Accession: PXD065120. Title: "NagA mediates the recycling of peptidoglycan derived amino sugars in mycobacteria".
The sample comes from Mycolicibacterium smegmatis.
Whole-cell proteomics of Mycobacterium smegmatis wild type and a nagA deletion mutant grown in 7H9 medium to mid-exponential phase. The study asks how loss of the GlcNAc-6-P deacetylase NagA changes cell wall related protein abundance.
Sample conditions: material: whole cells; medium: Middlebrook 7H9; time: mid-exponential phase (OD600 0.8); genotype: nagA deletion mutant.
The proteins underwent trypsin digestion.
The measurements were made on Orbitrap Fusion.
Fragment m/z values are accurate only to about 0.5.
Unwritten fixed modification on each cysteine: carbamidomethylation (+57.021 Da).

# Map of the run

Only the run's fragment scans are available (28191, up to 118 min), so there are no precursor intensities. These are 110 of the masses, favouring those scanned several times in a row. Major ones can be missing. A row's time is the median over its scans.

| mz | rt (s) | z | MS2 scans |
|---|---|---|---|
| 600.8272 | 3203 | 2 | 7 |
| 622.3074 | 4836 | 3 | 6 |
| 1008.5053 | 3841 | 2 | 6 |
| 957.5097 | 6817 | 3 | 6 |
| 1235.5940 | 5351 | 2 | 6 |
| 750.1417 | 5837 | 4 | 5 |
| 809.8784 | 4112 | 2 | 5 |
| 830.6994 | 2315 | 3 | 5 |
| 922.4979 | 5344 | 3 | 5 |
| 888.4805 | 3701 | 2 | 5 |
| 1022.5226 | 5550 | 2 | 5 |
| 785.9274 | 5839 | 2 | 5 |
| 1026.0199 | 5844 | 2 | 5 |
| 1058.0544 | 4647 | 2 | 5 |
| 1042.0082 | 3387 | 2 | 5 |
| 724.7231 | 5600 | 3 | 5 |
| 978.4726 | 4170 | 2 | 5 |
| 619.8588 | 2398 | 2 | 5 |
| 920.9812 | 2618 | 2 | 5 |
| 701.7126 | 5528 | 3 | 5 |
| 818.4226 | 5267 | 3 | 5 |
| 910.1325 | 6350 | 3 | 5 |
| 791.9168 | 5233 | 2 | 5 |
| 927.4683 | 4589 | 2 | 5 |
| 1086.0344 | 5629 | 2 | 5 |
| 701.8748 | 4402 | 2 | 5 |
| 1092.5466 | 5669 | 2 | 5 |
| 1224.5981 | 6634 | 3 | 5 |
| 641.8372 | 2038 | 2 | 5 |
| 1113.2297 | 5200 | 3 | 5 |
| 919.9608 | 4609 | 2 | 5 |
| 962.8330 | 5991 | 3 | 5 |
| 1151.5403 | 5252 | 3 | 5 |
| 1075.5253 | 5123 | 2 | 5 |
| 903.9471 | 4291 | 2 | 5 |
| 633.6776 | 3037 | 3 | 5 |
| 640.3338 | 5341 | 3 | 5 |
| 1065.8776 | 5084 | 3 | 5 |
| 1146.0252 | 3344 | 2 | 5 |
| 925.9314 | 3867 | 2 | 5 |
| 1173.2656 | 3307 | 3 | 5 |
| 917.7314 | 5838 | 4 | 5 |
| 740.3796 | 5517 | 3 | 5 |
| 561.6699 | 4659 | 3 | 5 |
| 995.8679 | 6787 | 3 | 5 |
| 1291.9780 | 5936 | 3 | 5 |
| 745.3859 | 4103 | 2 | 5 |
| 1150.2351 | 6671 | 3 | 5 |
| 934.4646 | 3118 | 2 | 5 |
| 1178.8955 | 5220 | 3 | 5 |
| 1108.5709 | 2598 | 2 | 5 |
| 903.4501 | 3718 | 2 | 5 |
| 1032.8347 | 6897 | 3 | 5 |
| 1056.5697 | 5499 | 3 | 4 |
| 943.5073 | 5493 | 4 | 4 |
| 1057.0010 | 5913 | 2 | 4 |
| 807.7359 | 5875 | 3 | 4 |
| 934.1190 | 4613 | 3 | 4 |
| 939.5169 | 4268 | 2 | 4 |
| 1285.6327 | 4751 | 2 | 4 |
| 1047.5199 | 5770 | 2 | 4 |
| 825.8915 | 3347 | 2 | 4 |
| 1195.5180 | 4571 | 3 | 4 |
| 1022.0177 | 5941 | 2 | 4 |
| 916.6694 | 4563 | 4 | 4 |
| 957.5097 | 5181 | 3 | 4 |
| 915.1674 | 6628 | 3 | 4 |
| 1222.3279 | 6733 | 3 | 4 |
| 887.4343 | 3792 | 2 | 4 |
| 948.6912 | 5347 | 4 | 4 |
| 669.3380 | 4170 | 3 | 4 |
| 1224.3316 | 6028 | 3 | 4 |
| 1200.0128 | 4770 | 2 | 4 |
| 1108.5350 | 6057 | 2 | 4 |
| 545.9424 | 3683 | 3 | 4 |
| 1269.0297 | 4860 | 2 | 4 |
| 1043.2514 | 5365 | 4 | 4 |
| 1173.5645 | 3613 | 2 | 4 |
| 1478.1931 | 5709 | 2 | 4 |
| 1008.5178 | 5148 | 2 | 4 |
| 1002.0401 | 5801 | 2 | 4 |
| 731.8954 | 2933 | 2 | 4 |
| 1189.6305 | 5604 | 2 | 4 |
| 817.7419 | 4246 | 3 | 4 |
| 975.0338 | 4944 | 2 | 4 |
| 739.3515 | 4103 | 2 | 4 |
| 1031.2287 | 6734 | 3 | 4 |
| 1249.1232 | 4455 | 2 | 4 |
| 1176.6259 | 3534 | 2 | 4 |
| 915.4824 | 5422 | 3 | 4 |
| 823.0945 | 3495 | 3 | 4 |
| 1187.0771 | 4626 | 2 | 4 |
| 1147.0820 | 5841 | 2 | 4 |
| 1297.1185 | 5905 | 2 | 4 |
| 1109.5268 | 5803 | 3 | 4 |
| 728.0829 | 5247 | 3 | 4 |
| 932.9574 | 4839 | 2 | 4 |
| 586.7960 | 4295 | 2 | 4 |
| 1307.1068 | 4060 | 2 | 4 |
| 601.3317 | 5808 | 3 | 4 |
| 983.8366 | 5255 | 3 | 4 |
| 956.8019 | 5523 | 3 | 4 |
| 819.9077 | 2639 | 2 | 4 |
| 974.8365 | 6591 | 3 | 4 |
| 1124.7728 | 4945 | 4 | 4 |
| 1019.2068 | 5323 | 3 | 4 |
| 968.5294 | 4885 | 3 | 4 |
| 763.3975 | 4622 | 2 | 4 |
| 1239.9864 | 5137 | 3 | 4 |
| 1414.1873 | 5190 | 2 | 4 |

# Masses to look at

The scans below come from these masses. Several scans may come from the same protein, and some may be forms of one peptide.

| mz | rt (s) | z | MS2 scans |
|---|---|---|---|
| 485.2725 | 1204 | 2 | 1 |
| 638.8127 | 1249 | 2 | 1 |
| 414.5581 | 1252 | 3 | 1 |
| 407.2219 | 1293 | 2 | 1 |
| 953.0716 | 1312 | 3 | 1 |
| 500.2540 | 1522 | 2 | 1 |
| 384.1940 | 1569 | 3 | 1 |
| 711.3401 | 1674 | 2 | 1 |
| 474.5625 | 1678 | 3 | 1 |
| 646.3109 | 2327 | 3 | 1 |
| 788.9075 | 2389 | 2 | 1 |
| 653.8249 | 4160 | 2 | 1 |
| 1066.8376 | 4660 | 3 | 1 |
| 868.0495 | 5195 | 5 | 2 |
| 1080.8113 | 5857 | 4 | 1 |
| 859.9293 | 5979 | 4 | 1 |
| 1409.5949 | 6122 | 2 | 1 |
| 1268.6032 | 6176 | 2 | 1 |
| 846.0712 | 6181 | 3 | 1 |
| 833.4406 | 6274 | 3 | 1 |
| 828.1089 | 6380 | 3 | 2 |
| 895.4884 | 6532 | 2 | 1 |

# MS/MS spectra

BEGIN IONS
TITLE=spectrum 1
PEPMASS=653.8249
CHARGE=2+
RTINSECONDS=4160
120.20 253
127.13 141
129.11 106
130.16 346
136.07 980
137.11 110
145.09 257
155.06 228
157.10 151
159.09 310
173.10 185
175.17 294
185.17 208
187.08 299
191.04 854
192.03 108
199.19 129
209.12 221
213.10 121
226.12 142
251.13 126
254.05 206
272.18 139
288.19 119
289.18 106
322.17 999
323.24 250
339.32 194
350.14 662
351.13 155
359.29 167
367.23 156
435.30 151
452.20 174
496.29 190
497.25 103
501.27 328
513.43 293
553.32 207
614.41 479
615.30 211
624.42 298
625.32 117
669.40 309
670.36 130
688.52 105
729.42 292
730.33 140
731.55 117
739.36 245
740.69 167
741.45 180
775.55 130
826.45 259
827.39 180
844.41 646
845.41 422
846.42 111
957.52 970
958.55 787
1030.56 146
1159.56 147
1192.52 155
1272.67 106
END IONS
Annotation: y1+ +R at 175.17; y2+ +L at 288.19; y4+ +PQ at 513.43; y5+ +T at 614.41; y6+ +D at 729.42; y7+ +D at 844.41; y8+ +I at 957.52; b2+ +YW at 350.14; y1-H2O+ at 157.10; y4-NH3+ at 496.29; y7-H2O+ at 826.45; a2+ at 322.17; a3+ at 435.30; imm. W at 159.09; b2+ iso1 at 351.13; y5+ iso1 at 615.30; y6+ iso1 at 730.33; y7+ iso1 at 845.41
Interpretation: YWIDDTPQLR
How sure: 99%
From: Sorbitol utilization protein SOU2 (MSMEG_3604, A0QYB9)

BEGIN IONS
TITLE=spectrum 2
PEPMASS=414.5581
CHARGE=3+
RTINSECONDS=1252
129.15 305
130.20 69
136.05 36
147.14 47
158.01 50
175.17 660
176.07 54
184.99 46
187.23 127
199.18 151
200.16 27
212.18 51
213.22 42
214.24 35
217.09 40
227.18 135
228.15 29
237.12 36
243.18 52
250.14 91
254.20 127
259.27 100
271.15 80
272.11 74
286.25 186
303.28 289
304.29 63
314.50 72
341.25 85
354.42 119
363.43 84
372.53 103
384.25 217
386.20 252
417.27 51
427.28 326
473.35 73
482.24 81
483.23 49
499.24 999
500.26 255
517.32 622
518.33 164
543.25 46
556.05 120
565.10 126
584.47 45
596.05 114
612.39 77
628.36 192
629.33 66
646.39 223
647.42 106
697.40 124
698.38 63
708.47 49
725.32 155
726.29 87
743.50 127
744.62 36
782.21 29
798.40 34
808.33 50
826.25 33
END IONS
Annotation: y1+ +R at 175.17; y2+ +K at 303.28; y4+ +TI at 517.32; y4++ at 259.27; y5+ +E at 646.39; y6+ +P at 743.50; y6++ at 372.53; y9++ +NRD at 565.10; b3+ +[+42.0106]-ANR at 384.25; b4+ +D at 499.24; b4++ at 250.14; b6+ +PE at 725.32; y5-H2O+ at 628.36; b4-NH3+ at 482.24; b7-H2O+ at 808.33; b6++ or y6-H2O++ at 363.43; b4+ iso1 at 500.26; y4+ iso1 at 518.33; y5+ iso1 at 647.42; b6+ iso1 at 726.29; y6+ iso1 at 744.62
Interpretation: [+42.0106]-ANRDPETIKR
How sure: 99%
From: DUF3618 domain-containing protein (MSMEI_4632, I7GCU5)

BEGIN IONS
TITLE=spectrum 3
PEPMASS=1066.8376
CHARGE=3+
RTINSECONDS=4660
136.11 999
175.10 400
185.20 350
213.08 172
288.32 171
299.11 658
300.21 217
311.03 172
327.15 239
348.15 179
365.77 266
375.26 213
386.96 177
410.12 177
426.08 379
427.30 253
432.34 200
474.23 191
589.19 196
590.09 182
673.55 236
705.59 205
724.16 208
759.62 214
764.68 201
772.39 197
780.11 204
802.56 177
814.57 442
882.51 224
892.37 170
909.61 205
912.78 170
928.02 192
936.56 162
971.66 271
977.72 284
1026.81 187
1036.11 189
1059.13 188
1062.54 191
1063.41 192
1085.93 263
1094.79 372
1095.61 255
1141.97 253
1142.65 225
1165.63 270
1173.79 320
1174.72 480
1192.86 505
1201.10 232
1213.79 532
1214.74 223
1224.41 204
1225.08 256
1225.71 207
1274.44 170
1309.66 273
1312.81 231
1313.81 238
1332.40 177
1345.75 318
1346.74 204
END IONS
Annotation: y1+ +R at 175.10; y2+ +L at 288.32; y3+ +S at 375.26; y7++ at 432.34; y11+ at 1312.81; y14++ +GHP at 802.56; y20++ at 1094.79; y22++ +GT at 1173.79; y23++ +T at 1224.41; b2+ +YY at 327.15; b3+ +M[+15.9949] at 474.23; b4+ +D at 589.19; b22++ at 1225.08; b7-H2O+ at 892.37; a2+ at 299.11; imm. Y at 136.11; y11+ iso1 at 1313.81
Interpretation: YYM[+15.9949]DYTGTGNSLNVGHPHALQLIM[+15.9949]DSLR
How sure: 98%
From: Glycogen debranching enzyme GlgX (glgX, I7GFV2)

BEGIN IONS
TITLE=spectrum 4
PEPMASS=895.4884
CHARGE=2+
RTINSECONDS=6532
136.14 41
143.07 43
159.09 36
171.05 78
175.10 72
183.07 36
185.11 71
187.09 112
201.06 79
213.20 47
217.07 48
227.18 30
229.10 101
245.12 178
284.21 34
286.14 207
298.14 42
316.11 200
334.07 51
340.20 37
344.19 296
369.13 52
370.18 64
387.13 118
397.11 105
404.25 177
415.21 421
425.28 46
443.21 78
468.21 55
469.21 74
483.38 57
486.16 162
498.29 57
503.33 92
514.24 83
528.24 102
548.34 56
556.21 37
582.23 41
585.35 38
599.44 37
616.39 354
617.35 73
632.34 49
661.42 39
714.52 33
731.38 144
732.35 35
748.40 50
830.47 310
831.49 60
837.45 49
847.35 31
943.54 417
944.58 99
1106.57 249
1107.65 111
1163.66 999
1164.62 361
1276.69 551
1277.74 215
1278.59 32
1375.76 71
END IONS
Annotation: y1+ +R at 175.10; y4+ +GAT at 404.25; y5+ +V at 503.33; y6+ +I at 616.39; y7+ +D at 731.38; y8+ +V at 830.47; y9+ +I at 943.54; y10+ +Y at 1106.57; y11+ +G at 1163.66; y11++ at 582.23; y12+ +L at 1276.69; y13+ +V at 1375.76; b2+ +VA at 171.05; b3+ +D at 286.14; b4+ +E at 415.21; b5+ +V at 514.24; b8+ +LGY at 847.35; b4-H2O+ at 397.11; a2+ at 143.07; a5+ at 486.16; a4+ or y4-NH3+ at 387.13; imm. Y at 136.14; y6+ iso1 at 617.35; y7+ iso1 at 732.35; y8+ iso1 at 831.49; y9+ iso1 at 944.58; y10+ iso1 at 1107.65; y11+ iso1 at 1164.62; y12+ iso1 at 1277.74
Interpretation: VADEVLGYIVDIVGATR
How sure: 99%
From: ATPase family protein associated with various cellular activities (AAA) (MSMEG_6219, A0R5K0)

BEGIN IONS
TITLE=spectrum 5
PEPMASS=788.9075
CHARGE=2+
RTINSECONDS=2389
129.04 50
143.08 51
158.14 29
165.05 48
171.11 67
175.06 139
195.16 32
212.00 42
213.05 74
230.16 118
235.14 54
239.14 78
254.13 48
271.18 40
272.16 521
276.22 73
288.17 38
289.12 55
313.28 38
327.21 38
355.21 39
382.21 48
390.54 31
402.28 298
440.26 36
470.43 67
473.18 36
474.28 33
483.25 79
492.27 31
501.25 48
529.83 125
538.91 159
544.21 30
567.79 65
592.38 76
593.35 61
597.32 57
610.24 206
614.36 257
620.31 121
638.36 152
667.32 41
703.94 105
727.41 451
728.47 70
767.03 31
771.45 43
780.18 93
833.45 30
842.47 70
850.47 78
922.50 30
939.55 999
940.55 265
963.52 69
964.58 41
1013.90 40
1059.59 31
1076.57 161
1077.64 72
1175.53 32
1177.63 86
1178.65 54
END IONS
Annotation: y1+ +R at 175.06; y2+ +I at 288.17; y3+ +N at 402.28; y5+ +PD at 614.36; y6+ +I at 727.41; y7+ +D at 842.47; y8+ +P at 939.55; y8++ at 470.43; y9+ +H at 1076.57; y9++ at 538.91; y10+ +T at 1177.63; y12++ +TQ at 703.94; b2+ +GL at 171.11; b3+ +T at 272.16; b5+ +QT at 501.25; b6+ +H at 638.36; b8+ +PD at 850.47; b9+ +I at 963.52; b11+ +PD at 1175.53; y1-NH3+ at 158.14; y2-NH3+ at 271.18; y5-NH3+ at 597.32; y8-NH3+ at 922.50; y9-NH3+ at 1059.59; y9-H2O++ at 529.83; b3-H2O+ at 254.13; b4-H2O+ at 382.21; b5-H2O+ at 483.25; b6-H2O+ at 620.31; b8-NH3+ at 833.45; a2+ at 143.08; a6+ at 610.24; precursor-H2O++ at 780.18; y6+ iso1 at 728.47; y8+ iso1 at 940.55; b9+ iso1 at 964.58; y9+ iso1 at 1077.64; y10+ iso1 at 1178.65
Interpretation: GLTQTHPDIPDNIR
How sure: 99%
From: Glycogen debranching enzyme GlgX (glgX, I7GFV2)

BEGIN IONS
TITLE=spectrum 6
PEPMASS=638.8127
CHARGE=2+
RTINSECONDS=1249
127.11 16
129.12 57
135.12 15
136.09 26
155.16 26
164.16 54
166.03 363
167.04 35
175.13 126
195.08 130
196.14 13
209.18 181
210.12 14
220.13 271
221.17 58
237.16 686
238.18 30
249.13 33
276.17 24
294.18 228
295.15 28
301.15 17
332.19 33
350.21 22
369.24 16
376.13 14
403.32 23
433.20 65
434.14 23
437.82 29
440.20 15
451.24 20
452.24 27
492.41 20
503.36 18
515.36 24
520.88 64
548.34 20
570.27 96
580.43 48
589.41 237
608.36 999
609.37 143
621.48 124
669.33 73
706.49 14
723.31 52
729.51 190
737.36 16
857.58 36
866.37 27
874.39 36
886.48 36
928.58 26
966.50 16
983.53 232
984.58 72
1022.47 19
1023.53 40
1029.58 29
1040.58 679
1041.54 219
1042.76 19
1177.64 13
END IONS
Annotation: y1+ +R at 175.13; y3+ +GH at 369.24; y6+ +PAA at 608.36; y7+ +D at 723.31; y8+ +Y at 886.48; y9+ +P at 983.53; y10+ +G at 1040.58; y10++ at 520.88; y11++ +H at 589.41; b2+ +VH at 237.16; b3+ +G at 294.18; b6+ +PYD at 669.33; y10-H2O+ at 1022.47; y10-NH3+ at 1023.53; b2-NH3+ at 220.13; b3-H2O+ at 276.17; a2+ at 209.18; imm. Y at 136.09; y6+ iso1 at 609.37; y9+ iso1 at 984.58; y10+ iso1 at 1041.54
Interpretation: VHGPYDPAAGHR
How sure: 99%
From: Glycogen debranching enzyme GlgX (glgX, I7GFV2)

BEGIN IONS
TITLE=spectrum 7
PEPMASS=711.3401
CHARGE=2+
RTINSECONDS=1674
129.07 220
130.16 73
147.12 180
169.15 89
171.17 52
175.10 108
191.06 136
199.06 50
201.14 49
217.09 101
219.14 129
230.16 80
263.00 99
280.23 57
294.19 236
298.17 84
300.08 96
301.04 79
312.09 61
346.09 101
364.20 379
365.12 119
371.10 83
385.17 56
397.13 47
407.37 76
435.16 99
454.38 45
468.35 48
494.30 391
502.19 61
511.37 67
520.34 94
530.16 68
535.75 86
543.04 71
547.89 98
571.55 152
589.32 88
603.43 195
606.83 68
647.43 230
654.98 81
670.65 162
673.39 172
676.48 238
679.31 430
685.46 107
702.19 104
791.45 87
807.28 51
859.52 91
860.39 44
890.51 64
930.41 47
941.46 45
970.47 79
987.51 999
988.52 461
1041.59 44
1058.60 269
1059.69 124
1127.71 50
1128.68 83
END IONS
Annotation: y1+ +K at 147.12; y2+ +F at 294.19; y4+ +PE at 520.34; y5+ +R at 676.48; y6+ +D at 791.45; y7+ +V at 890.51; y8+ +P at 987.51; y8++ at 494.30; y9+ +A at 1058.60; y10++ +M[+15.9949] at 603.43; b2+ +TD at 217.09; b3+ +M[+15.9949] at 364.20; b4+ +A at 435.16; y1-H2O+ at 129.07; y4-H2O+ at 502.19; y8-NH3+ at 970.47; y9-NH3+ at 1041.59; b2-H2O+ at 199.06; b3-H2O+ at 346.09; precursor-H2O++ at 702.19; b3+ iso1 at 365.12; y8+ iso1 at 988.52; y9+ iso1 at 1059.69
Interpretation: TDM[+15.9949]APVDRPEFK
How sure: 99%
From: Sorbitol utilization protein SOU2 (MSMEG_3604, A0QYB9)

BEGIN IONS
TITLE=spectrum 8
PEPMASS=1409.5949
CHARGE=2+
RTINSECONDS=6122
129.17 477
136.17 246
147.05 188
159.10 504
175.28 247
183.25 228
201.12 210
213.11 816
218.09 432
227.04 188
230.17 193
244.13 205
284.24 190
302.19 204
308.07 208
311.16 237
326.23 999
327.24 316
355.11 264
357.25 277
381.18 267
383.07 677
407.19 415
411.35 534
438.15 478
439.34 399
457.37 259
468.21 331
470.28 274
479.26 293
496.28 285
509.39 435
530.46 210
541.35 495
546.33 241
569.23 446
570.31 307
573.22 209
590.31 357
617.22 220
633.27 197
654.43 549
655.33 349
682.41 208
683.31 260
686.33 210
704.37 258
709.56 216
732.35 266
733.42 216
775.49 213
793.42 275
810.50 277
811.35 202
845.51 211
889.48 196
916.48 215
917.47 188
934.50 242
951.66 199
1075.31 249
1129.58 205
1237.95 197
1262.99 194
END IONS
Annotation: y1+ +K at 147.05; y2+ +A at 218.09; y3+ +Y at 381.18; y4+ +G at 438.15; y5+ +A at 509.39; y7+ +WD at 810.50; y12++ at 709.56; b3+ +LPD at 326.23; b5+ +IG at 496.28; b6+ +W at 682.41; b7+ +Y at 845.51; b8+ +A at 916.48; y1-H2O+ at 129.17; y2-NH3+ at 201.12; y7-NH3+ at 793.42; b3-H2O+ at 308.07; a2+ at 183.25; a4+ at 411.35; a6+ at 654.43; imm. Y at 136.17; imm. W at 159.10
Interpretation: LPDIGWYAPDGSEM[+15.9949]TDEDWDAGYAK
How sure: 99%
From: Glycogen debranching enzyme GlgX (glgX, I7GFV2)

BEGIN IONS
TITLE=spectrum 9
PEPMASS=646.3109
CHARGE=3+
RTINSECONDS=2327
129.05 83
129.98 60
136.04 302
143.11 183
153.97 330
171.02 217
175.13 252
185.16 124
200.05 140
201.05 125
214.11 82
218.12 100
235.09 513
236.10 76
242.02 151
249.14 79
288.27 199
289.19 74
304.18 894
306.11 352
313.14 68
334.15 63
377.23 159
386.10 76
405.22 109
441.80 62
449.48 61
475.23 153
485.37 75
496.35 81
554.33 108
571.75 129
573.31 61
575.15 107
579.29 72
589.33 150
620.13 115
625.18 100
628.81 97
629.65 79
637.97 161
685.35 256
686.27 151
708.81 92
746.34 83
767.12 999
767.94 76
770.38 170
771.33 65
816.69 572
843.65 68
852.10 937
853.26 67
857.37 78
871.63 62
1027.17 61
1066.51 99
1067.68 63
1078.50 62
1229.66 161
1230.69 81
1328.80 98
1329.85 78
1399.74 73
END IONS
Annotation: y1+ +R at 175.13; y2+ +E at 304.18; y4+ +RD at 575.15; y4++ at 288.27; y10++ at 571.75; y11++ +N at 628.81; y12++ +L at 685.35; y13++ +Y at 767.12; y14++ +V at 816.69; y15++ +A at 852.10; b2+ +SM[+15.9949] at 235.09; b3+ +A at 306.11; b4+ +V at 405.22; y6-NH3+ at 770.38; b12-H2O+ at 1229.66; a4+ at 377.23; imm. Y at 136.04; y6-NH3+ iso1 at 771.33; b12-H2O+ iso1 at 1230.69
Interpretation: SM[+15.9949]AVYLNGQGIPDRDER
How sure: 99%
From: Glycogen debranching enzyme GlgX (glgX, I7GFV2)

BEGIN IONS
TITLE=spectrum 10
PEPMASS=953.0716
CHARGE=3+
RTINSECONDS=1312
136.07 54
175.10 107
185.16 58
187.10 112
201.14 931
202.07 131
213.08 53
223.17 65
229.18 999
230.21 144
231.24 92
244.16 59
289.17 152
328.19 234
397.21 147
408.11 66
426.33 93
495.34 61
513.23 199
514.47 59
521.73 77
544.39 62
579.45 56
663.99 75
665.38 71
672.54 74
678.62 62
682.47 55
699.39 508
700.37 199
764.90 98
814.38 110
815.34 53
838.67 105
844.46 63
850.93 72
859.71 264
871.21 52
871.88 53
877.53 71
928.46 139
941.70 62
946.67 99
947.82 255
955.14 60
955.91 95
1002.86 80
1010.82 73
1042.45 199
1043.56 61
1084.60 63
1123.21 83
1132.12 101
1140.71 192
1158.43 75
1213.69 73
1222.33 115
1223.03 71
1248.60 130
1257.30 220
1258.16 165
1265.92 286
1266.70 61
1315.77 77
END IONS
Annotation: y1+ +R at 175.10; y2+ +N at 289.17; y3+ +H at 426.33; y4+ +S at 513.23; y6+ +GE at 699.39; y7+ +D at 814.38; y8+ +N at 928.46; y9+ +N at 1042.45; y9++ at 521.73; y10++ +D at 579.45; y12++ +GE at 672.54; y14++ +AN at 764.90; y17++ +HNE at 955.14; y20++ +NEK at 1140.71; y21++ +Y at 1222.33; y22++ +S at 1265.92; b2+ +DL at 229.18; b3+ +V at 328.19; b11++ at 665.38; b15++ at 850.93; y4-H2O+ at 495.34; b4-H2O+ at 397.21; a2+ at 201.14; imm. Y at 136.07; y6+ iso1 at 700.37; y7+ iso1 at 815.34; y9+ iso1 at 1043.56
Interpretation: DLVSYNEKHNEANGEDNNDGESHNR
How sure: 99%
From: Glycogen debranching enzyme GlgX (glgX, I7GFV2)

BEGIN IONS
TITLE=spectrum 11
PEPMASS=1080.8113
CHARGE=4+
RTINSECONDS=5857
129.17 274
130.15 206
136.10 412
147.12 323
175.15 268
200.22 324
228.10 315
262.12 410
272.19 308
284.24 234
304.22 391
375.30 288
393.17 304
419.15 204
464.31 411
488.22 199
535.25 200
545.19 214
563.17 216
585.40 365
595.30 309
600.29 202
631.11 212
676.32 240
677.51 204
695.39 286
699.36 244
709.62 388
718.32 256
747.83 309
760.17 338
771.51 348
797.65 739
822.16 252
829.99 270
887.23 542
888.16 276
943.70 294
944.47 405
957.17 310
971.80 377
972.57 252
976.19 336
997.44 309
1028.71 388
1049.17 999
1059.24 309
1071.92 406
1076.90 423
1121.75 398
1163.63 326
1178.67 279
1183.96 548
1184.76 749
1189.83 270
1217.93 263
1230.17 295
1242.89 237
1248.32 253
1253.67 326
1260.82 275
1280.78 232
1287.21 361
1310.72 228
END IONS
Annotation: y1+ +K at 147.12; y2+ +D at 262.12; y3+ +I at 375.30; y4+ +L at 488.22; y6+ +ST at 676.32; y11+ at 1260.82; y11++ at 631.11; y12++ +H at 699.36; y14++ +PV at 797.65; y21++ at 1189.83; y22++ +G at 1217.93; y34+++ at 1253.67; b4+ at 393.17; b5+ +A at 464.31; b6+ +V at 563.17; b8+ +AH at 771.51; b13+ at 1280.78; b14++ +H at 709.62; b16++ +LQ at 829.99; b17++ +N at 887.23; b18++ +L at 943.70; b20++ +GI at 1028.71; b22+++ +NA at 747.83; y1-H2O+ at 129.17; b6-H2O+ at 545.19; a6+ at 535.25; imm. Y at 136.10
Interpretation: GTYAAVAHPAIVEHLQNLGINAIELMPVHHFANDSTLIDK
How sure: 99%
From: Glycogen debranching enzyme GlgX (glgX, I7GFV2)

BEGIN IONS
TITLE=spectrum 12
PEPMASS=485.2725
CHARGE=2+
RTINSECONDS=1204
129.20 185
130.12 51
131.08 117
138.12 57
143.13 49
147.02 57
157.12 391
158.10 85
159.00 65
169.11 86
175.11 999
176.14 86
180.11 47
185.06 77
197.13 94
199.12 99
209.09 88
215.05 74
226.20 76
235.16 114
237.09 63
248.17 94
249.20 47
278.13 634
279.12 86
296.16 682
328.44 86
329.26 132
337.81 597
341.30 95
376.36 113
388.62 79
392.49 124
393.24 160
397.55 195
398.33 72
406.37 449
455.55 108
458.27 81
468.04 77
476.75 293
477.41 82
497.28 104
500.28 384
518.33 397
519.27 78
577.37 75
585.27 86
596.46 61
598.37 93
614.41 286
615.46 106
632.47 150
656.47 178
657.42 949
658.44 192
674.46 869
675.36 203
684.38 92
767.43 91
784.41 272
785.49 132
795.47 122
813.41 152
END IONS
Annotation: y1+ +R at 175.11; y4+ +VFR at 577.37; y5+ +P at 674.46; y5++ at 337.81; y6++ +H at 406.37; b3+ +SAH at 296.16; b4+ +P at 393.24; b7+ +VFR at 795.47; y1-H2O+ at 157.12; y5-NH3+ at 657.42; b3-H2O+ at 278.13; a2+ at 131.08; a7+ at 767.43; y5-NH3+ iso1 at 658.44; y5+ iso1 at 675.36
Interpretation: SAHPVFRR
How sure: 90%
From: Glycogen debranching enzyme GlgX (glgX, I7GFV2)

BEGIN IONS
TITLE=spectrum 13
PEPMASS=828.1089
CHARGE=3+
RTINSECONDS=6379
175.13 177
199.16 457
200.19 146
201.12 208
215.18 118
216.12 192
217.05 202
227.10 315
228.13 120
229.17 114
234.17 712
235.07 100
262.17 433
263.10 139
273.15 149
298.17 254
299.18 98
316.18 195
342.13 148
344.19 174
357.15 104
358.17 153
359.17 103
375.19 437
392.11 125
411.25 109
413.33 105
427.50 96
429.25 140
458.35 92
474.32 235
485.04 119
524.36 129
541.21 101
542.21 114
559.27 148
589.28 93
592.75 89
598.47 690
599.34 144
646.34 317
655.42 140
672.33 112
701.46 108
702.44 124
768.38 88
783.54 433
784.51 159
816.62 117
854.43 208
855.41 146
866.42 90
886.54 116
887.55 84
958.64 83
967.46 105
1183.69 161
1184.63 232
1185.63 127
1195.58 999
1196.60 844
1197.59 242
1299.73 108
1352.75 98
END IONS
Annotation: y1+ +R at 175.13; y4+ +ELG at 474.32; y5+ +D at 589.28; y6+ +G at 646.34; y7+ +H at 783.54; y8+ +A at 854.43; y9+ +L at 967.46; y11+ +PM at 1195.58; y11++ at 598.47; y22++ at 1184.63; b2+ +NF at 262.17; b3+ +I at 375.19; y2-NH3+ at 215.18; b3-H2O+ at 357.15; b3-NH3+ at 358.17; b4-H2O+ at 458.35; b5-H2O+ at 559.27; b6-H2O+ at 672.33; a2+ at 234.17; y7+ iso1 at 784.51; y8+ iso1 at 855.41; y11+ iso1 at 1196.60
Interpretation: NFITTLLLSQGVPMLAHGDELGR
How sure: 99%
From: Glycogen debranching enzyme GlgX (glgX, I7GFV2)

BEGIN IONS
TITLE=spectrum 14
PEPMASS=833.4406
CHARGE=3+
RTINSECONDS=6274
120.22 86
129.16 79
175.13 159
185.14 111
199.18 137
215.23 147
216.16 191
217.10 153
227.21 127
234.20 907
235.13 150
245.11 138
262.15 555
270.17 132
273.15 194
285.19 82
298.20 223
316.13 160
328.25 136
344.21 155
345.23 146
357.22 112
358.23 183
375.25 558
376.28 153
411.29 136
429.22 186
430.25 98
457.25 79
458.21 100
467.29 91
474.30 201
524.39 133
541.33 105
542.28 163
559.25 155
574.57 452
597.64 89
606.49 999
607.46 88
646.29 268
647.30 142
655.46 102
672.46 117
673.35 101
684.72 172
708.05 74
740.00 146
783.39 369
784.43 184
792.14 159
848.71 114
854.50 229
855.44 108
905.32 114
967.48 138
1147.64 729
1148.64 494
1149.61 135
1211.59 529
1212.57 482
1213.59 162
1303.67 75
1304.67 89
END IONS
Relative to scan 13, the neutral mass is about 16.00 Da heavier. Shared peaks include that scan's b2+, b3+, y1+, y4+, y6+, y7+, y8+ and y9+. Moved by the same mass, divided by the ion's charge: that scan's y11+ to 1211.59, y11++ to 606.49.
Annotation: y1+ +R at 175.13; y3+ +LG at 345.23; y4+ +E at 474.30; y6+ +GD at 646.29; y7+ +H at 783.39; y8+ +A at 854.50; y9+ +L at 967.48; y11+ +PM[+15.9949] at 1211.59; y11++ at 606.49; y15++ at 792.14; y16++ +L at 848.71; y17++ +L at 905.32; b2+ +NF at 262.15; b3+ +I at 375.25; y3-NH3+ at 328.25; y4-NH3+ at 457.25; b2-NH3+ at 245.11; b3-H2O+ at 357.22; b3-NH3+ at 358.23; b4-H2O+ at 458.21; b5-H2O+ at 559.25; b6-H2O+ at 672.46; a2+ at 234.20; imm. F at 120.22; b3+ iso1 at 376.28; y6+ iso1 at 647.30; y7+ iso1 at 784.43; y8+ iso1 at 855.44; y11+ iso1 at 1212.57
Interpretation: NFITTLLLSQGVPM[+15.9949]LAHGDELGR
How sure: 99%
From: Glycogen debranching enzyme GlgX (glgX, I7GFV2)

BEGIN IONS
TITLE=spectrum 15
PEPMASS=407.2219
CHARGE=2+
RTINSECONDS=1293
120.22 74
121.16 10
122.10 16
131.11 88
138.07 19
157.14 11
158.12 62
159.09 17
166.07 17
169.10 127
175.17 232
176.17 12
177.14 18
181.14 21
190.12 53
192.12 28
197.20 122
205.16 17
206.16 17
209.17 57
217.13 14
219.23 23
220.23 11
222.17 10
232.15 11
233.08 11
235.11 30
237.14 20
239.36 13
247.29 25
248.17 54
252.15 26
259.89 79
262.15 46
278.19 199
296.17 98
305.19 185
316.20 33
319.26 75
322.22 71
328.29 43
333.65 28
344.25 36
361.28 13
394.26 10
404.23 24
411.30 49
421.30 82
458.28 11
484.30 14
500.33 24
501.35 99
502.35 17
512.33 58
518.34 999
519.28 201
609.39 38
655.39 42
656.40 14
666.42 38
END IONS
Compared with scan 12, this peptide measures about 156.10 Da lighter. Shared peaks include that scan's b3+ and y1+. Shifted by that mass, divided by the ion's charge: scan 12's y4+ to 421.30 (y3+ here), y5+ to 518.34 (y4+ here), y6++ to 328.29 (y5++ here).
Annotation: y1+ +R at 175.17; y2+ +F at 322.22; y3+ +V at 421.30; y4+ +P at 518.34; y5+ +H at 655.39; y5++ at 328.29; b3+ +SAH at 296.17; b4++ +P at 197.20; y1-NH3+ at 158.12; y2-NH3+ at 305.19; y3-NH3+ at 404.23; y4-H2O+ at 500.33; y4-NH3+ at 501.35; b3-H2O+ at 278.19; a2+ at 131.11; imm. F at 120.22; y4-NH3+ iso1 at 502.35; y4+ iso1 at 519.28; y5+ iso1 at 656.40
Interpretation: SAHPVFR
How sure: 99%
From: Glycogen debranching enzyme GlgX (glgX, I7GFV2)

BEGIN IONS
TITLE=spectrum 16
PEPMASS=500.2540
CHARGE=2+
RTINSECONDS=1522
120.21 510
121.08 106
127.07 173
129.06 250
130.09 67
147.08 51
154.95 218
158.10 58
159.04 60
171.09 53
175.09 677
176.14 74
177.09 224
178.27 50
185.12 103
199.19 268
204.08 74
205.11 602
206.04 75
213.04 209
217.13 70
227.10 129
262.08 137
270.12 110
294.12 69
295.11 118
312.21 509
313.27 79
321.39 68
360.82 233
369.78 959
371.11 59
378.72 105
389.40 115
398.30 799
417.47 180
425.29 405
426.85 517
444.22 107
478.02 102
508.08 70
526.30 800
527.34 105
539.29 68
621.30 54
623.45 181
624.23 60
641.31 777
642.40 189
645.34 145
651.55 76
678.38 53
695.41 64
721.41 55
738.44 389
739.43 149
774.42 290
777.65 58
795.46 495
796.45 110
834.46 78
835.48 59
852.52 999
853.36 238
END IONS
Annotation: y1+ +R at 175.09; y2+ +H at 312.21; y3+ +L at 425.29; y4+ +T at 526.30; y5+ +D at 641.31; y5++ at 321.39; y6+ +P at 738.44; y6++ at 369.78; y7+ +G at 795.46; y7++ at 398.30; y8+ +G at 852.52; y8++ at 426.85; b2+ +FG at 205.11; b3+ +G at 262.08; y1-NH3+ at 158.10; y2-H2O+ at 294.12; y2-NH3+ at 295.11; y6-NH3+ at 721.41; y6-H2O++ at 360.82; y7-H2O++ at 389.40; y8-H2O+ at 834.46; a2+ at 177.09; y4+ iso1 at 527.34; y5+ iso1 at 642.40; y6+ iso1 at 739.43; y7+ iso1 at 796.45; y8+ iso1 at 853.36
Interpretation: FGGPDTLHR
How sure: 99%
From: Transcriptional regulator, TetR family protein (MSMEG_1015, A0QR78)

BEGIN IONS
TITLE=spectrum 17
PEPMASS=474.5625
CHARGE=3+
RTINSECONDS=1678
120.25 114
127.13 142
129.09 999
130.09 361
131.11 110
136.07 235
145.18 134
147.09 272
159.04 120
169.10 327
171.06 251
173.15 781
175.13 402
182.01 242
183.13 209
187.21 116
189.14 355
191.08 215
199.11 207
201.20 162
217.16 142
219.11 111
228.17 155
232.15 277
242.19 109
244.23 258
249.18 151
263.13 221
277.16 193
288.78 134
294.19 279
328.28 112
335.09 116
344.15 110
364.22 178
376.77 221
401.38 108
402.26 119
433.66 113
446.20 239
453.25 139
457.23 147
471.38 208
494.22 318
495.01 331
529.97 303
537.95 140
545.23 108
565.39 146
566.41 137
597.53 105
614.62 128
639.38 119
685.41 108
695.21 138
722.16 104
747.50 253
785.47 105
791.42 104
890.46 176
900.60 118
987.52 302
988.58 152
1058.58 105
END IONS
Same neutral mass as scan 7, in a different charge state and at about the same time. Shared peaks include scan 7's b3+, y1+, y2+, y6+, y7+, y8+, y8++ and y9+.
Annotation: y1+ +K at 147.09; y2+ +F at 294.19; y6+ at 791.42; y7+ +V at 890.46; y7++ at 446.20; y8+ +P at 987.52; y8++ at 494.22; y9+ +A at 1058.58; y9++ at 529.97; b2+ +TD at 217.16; b3+ +M[+15.9949] at 364.22; y1-H2O+ at 129.09; y2-NH3+ at 277.16; b2-H2O+ at 199.11; a2+ at 189.14; imm. F at 120.25; y8+ iso1 at 988.58
Interpretation: TDM[+15.9949]APVDRPEFK
How sure: 99%
From: Sorbitol utilization protein SOU2 (MSMEG_3604, A0QYB9)

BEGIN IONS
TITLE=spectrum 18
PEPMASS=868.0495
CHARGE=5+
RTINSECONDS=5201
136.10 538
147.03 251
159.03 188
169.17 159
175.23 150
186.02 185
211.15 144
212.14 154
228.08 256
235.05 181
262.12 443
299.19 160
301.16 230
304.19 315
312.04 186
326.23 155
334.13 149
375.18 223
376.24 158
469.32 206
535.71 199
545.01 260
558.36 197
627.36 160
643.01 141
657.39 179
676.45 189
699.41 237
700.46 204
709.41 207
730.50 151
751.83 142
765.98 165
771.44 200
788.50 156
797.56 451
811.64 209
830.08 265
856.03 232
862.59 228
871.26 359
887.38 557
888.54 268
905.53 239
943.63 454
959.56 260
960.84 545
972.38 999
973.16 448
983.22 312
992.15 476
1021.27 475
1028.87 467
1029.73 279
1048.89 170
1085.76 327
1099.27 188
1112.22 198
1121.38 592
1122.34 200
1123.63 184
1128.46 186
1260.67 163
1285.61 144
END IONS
Against scan 11, this peptide measures about 16.00 Da heavier. Shared peaks include scan 11's b20++, y1+, y2+, y3+, y6+, y11+, y12++ and y14++.
Annotation: y1+ +K at 147.03; y2+ +D at 262.12; y3+ +I at 375.18; y6+ +STL at 676.45; y8+ +ND at 905.53; y10+ +FA at 1123.63; y11+ +H at 1260.67; y12++ +H at 699.41; y14++ +PV at 797.56; y15++ +M[+15.9949] at 871.26; y17++ +EL at 992.15; b2+ +GT at 159.03; b8+ at 771.44; b14++ at 709.41; b15++ +L at 765.98; b16++ +Q at 830.08; b18++ +NL at 943.63; b19++ +G at 972.38; b20++ +I at 1028.87; b21++ +N at 1085.76; b22++ +A at 1121.38; b3-H2O+ at 304.19; b22-H2O++ at 1112.22; b17++ or y8-H2O+ at 887.38; imm. Y at 136.10
Interpretation: GTYAAVAHPAIVEHLQNLGINAIELM[+15.9949]PVHHFANDSTLIDK
How sure: 99%
From: Glycogen debranching enzyme GlgX (glgX, I7GFV2)

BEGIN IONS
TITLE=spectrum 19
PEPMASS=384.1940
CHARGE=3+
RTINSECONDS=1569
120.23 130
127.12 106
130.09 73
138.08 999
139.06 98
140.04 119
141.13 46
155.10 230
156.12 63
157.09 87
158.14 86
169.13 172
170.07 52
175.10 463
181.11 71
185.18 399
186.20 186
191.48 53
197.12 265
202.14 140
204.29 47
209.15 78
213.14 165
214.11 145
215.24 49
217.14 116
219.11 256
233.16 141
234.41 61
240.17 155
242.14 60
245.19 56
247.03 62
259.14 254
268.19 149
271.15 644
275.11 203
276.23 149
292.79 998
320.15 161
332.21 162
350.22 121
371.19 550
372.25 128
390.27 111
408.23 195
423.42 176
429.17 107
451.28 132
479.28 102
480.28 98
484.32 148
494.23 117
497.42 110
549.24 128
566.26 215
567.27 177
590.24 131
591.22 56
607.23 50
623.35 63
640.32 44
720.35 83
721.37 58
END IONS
Annotation: y2+ +HD at 271.15; y3+ +H at 408.23; y4+ +A at 479.28; y5+ +Q at 607.23; y6+ +L at 720.35; b2+ +AM[+15.9949] at 219.11; b3+ +L at 332.21
Interpretation: AM[+15.9949]LVLQAHHD
How sure: 90%
From: Glycogen debranching enzyme GlgX (glgX, I7GFV2)

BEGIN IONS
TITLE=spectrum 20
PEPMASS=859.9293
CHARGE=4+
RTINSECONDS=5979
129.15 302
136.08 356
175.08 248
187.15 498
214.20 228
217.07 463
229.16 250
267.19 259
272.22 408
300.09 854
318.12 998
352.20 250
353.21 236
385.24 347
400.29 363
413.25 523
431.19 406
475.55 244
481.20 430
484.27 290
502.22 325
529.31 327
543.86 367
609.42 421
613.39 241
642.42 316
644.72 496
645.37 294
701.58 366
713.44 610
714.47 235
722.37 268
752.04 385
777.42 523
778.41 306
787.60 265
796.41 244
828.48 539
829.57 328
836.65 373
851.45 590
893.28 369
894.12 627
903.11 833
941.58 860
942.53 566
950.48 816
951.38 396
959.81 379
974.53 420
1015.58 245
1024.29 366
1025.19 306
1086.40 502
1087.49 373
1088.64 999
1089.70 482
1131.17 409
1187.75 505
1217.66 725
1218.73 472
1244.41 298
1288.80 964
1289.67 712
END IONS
Annotation: y1+ +R at 175.08; y7+ at 777.42; y16++ at 893.28; y17++ +Y at 974.53; y18++ +V at 1024.29; y20++ +DV at 1131.17; y21++ +L at 1187.75; y22++ +I at 1244.41; b3+ +TLH at 352.20; b4+ +E at 481.20; b6+ +AG at 609.42; b7+ +I at 722.37; b8+ +E at 851.45; b9+ +V at 950.48; a2+ at 187.15; imm. Y at 136.08; y7+ iso1 at 778.41; b9+ iso1 at 951.38
Interpretation: TLHEAGIEVILDVVYNHTAEGNHM[+15.9949]GPTLSFR
How sure: 90%
From: Glycogen debranching enzyme GlgX (glgX, I7GFV2)

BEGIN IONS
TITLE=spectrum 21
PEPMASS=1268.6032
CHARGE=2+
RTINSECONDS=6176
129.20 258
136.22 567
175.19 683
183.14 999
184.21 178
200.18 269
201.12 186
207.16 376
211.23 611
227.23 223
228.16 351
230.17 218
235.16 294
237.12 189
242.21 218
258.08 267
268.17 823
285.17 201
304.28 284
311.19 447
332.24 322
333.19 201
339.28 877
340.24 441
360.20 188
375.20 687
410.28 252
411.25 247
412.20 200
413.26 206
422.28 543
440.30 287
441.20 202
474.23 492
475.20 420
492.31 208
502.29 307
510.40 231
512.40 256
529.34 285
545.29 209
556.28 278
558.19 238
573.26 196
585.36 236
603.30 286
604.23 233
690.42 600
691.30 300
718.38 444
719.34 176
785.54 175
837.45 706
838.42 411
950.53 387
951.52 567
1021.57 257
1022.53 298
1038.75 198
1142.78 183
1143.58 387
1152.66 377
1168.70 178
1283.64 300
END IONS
Annotation: y1+ +R at 175.19; y3+ +AE at 375.20; y4+ +V at 474.23; y5+ +E at 603.30; y6+ +S at 690.42; y8+ +LF at 950.53; y9+ +A at 1021.57; y10+ +F at 1168.70; b2+ +AY at 235.16; b3+ +P at 332.24; b5+ +LG at 502.29; b6+ +A at 573.26; y5-H2O+ at 585.36; b6-NH3+ at 556.28; a2+ at 207.16; a6+ at 545.29; y2+ or a3+ at 304.28; y7+ or b8+ at 837.45; imm. Y at 136.22; y6+ iso1 at 691.30
Interpretation: AYPLGATYDGSGTNFALFSEVAER
How sure: 99%
From: Glycogen debranching enzyme GlgX (glgX, I7GFV2)

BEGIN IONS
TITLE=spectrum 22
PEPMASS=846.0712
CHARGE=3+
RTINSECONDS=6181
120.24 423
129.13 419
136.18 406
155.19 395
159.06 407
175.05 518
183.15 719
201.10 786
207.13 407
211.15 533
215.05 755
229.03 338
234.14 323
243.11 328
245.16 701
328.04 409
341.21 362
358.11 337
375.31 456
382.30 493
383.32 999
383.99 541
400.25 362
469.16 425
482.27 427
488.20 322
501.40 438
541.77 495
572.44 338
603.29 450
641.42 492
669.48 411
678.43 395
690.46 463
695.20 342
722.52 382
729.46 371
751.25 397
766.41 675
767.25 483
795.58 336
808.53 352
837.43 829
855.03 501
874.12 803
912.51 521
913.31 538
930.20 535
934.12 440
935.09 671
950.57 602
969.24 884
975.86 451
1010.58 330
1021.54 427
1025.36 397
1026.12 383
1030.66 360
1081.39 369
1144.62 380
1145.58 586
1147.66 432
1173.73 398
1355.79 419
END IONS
The same neutral mass as scan 21, at another charge and at about the same time. Recurring here: that scan's y1+, y3+, y5+, y6+, y8+ and y9+.
Annotation: y1+ +R at 175.05; y3+ +AE at 375.31; y5+ +EV at 603.29; y6+ +S at 690.46; y8+ +LF at 950.57; y9+ +A at 1021.54; a2+ at 207.13; y7+ or b8+ at 837.43; imm. F at 120.24; imm. Y at 136.18
Interpretation: AYPLGATYDGSGTNFALFSEVAER
How sure: 90%
From: Glycogen debranching enzyme GlgX (glgX, I7GFV2)

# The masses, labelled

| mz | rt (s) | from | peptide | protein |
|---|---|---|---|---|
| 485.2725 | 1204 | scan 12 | SAHPVFRR | glgX |
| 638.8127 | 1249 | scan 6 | VHGPYDPAAGHR | glgX |
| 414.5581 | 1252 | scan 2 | [+42.0106]-ANRDPETIKR | DUF3618 domain-containing protein (I7GCU5) |
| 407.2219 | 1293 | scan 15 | SAHPVFR | glgX |
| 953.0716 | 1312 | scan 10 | DLVSYNEKHNEANGEDNNDGESHNR | glgX |
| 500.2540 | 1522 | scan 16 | FGGPDTLHR | Transcriptional regulator, TetR family protein (A0QR78) |
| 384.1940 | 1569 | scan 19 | AM[+15.9949]LVLQAHHD | glgX |
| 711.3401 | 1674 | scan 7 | TDM[+15.9949]APVDRPEFK | Sorbitol utilization protein SOU2 (A0QYB9) |
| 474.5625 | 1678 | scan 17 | TDM[+15.9949]APVDRPEFK | Sorbitol utilization protein SOU2 (A0QYB9) |
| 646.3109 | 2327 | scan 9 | SM[+15.9949]AVYLNGQGIPDRDER | glgX |
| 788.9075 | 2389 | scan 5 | GLTQTHPDIPDNIR | glgX |
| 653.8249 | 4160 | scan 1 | YWIDDTPQLR | Sorbitol utilization protein SOU2 (A0QYB9) |
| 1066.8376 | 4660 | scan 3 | YYM[+15.9949]DYTGTGNSLNVGHPHALQLIM[+15.9949]DSLR | glgX |
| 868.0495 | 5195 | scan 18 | GTYAAVAHPAIVEHLQNLGINAIELM[+15.9949]PVHHFANDSTLIDK | glgX |
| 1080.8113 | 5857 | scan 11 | GTYAAVAHPAIVEHLQNLGINAIELMPVHHFANDSTLIDK | glgX |
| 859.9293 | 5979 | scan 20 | TLHEAGIEVILDVVYNHTAEGNHM[+15.9949]GPTLSFR | glgX |
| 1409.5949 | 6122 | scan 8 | LPDIGWYAPDGSEM[+15.9949]TDEDWDAGYAK | glgX |
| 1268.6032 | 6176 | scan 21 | AYPLGATYDGSGTNFALFSEVAER | glgX |
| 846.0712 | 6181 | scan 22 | AYPLGATYDGSGTNFALFSEVAER | glgX |
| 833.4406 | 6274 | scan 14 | NFITTLLLSQGVPM[+15.9949]LAHGDELGR | glgX |
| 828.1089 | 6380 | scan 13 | NFITTLLLSQGVPMLAHGDELGR | glgX |
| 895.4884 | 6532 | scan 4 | VADEVLGYIVDIVGATR | ATPase family protein associated with various cellular activities (AAA) (A0R5K0) |

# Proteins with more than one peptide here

- Scans 1, 7 and 17: 2 peptides of Sorbitol utilization protein SOU2 (MSMEG_3604, A0QYB9). These scans cover residues 197-208 and 210-219 of its 255 residues.
- Scans 3, 5, 6, 8, 9, 10, 11, 12, 13, 14, 15, 18, 19, 20, 21 and 22: 13 peptides of Glycogen debranching enzyme GlgX (glgX, I7GFV2). These scans cover residues 8-31, 77-88, 167-220, 259-289, 306-333, 461-485, 510-532, 571-578, 595-636 and 696-705 of its 705 residues.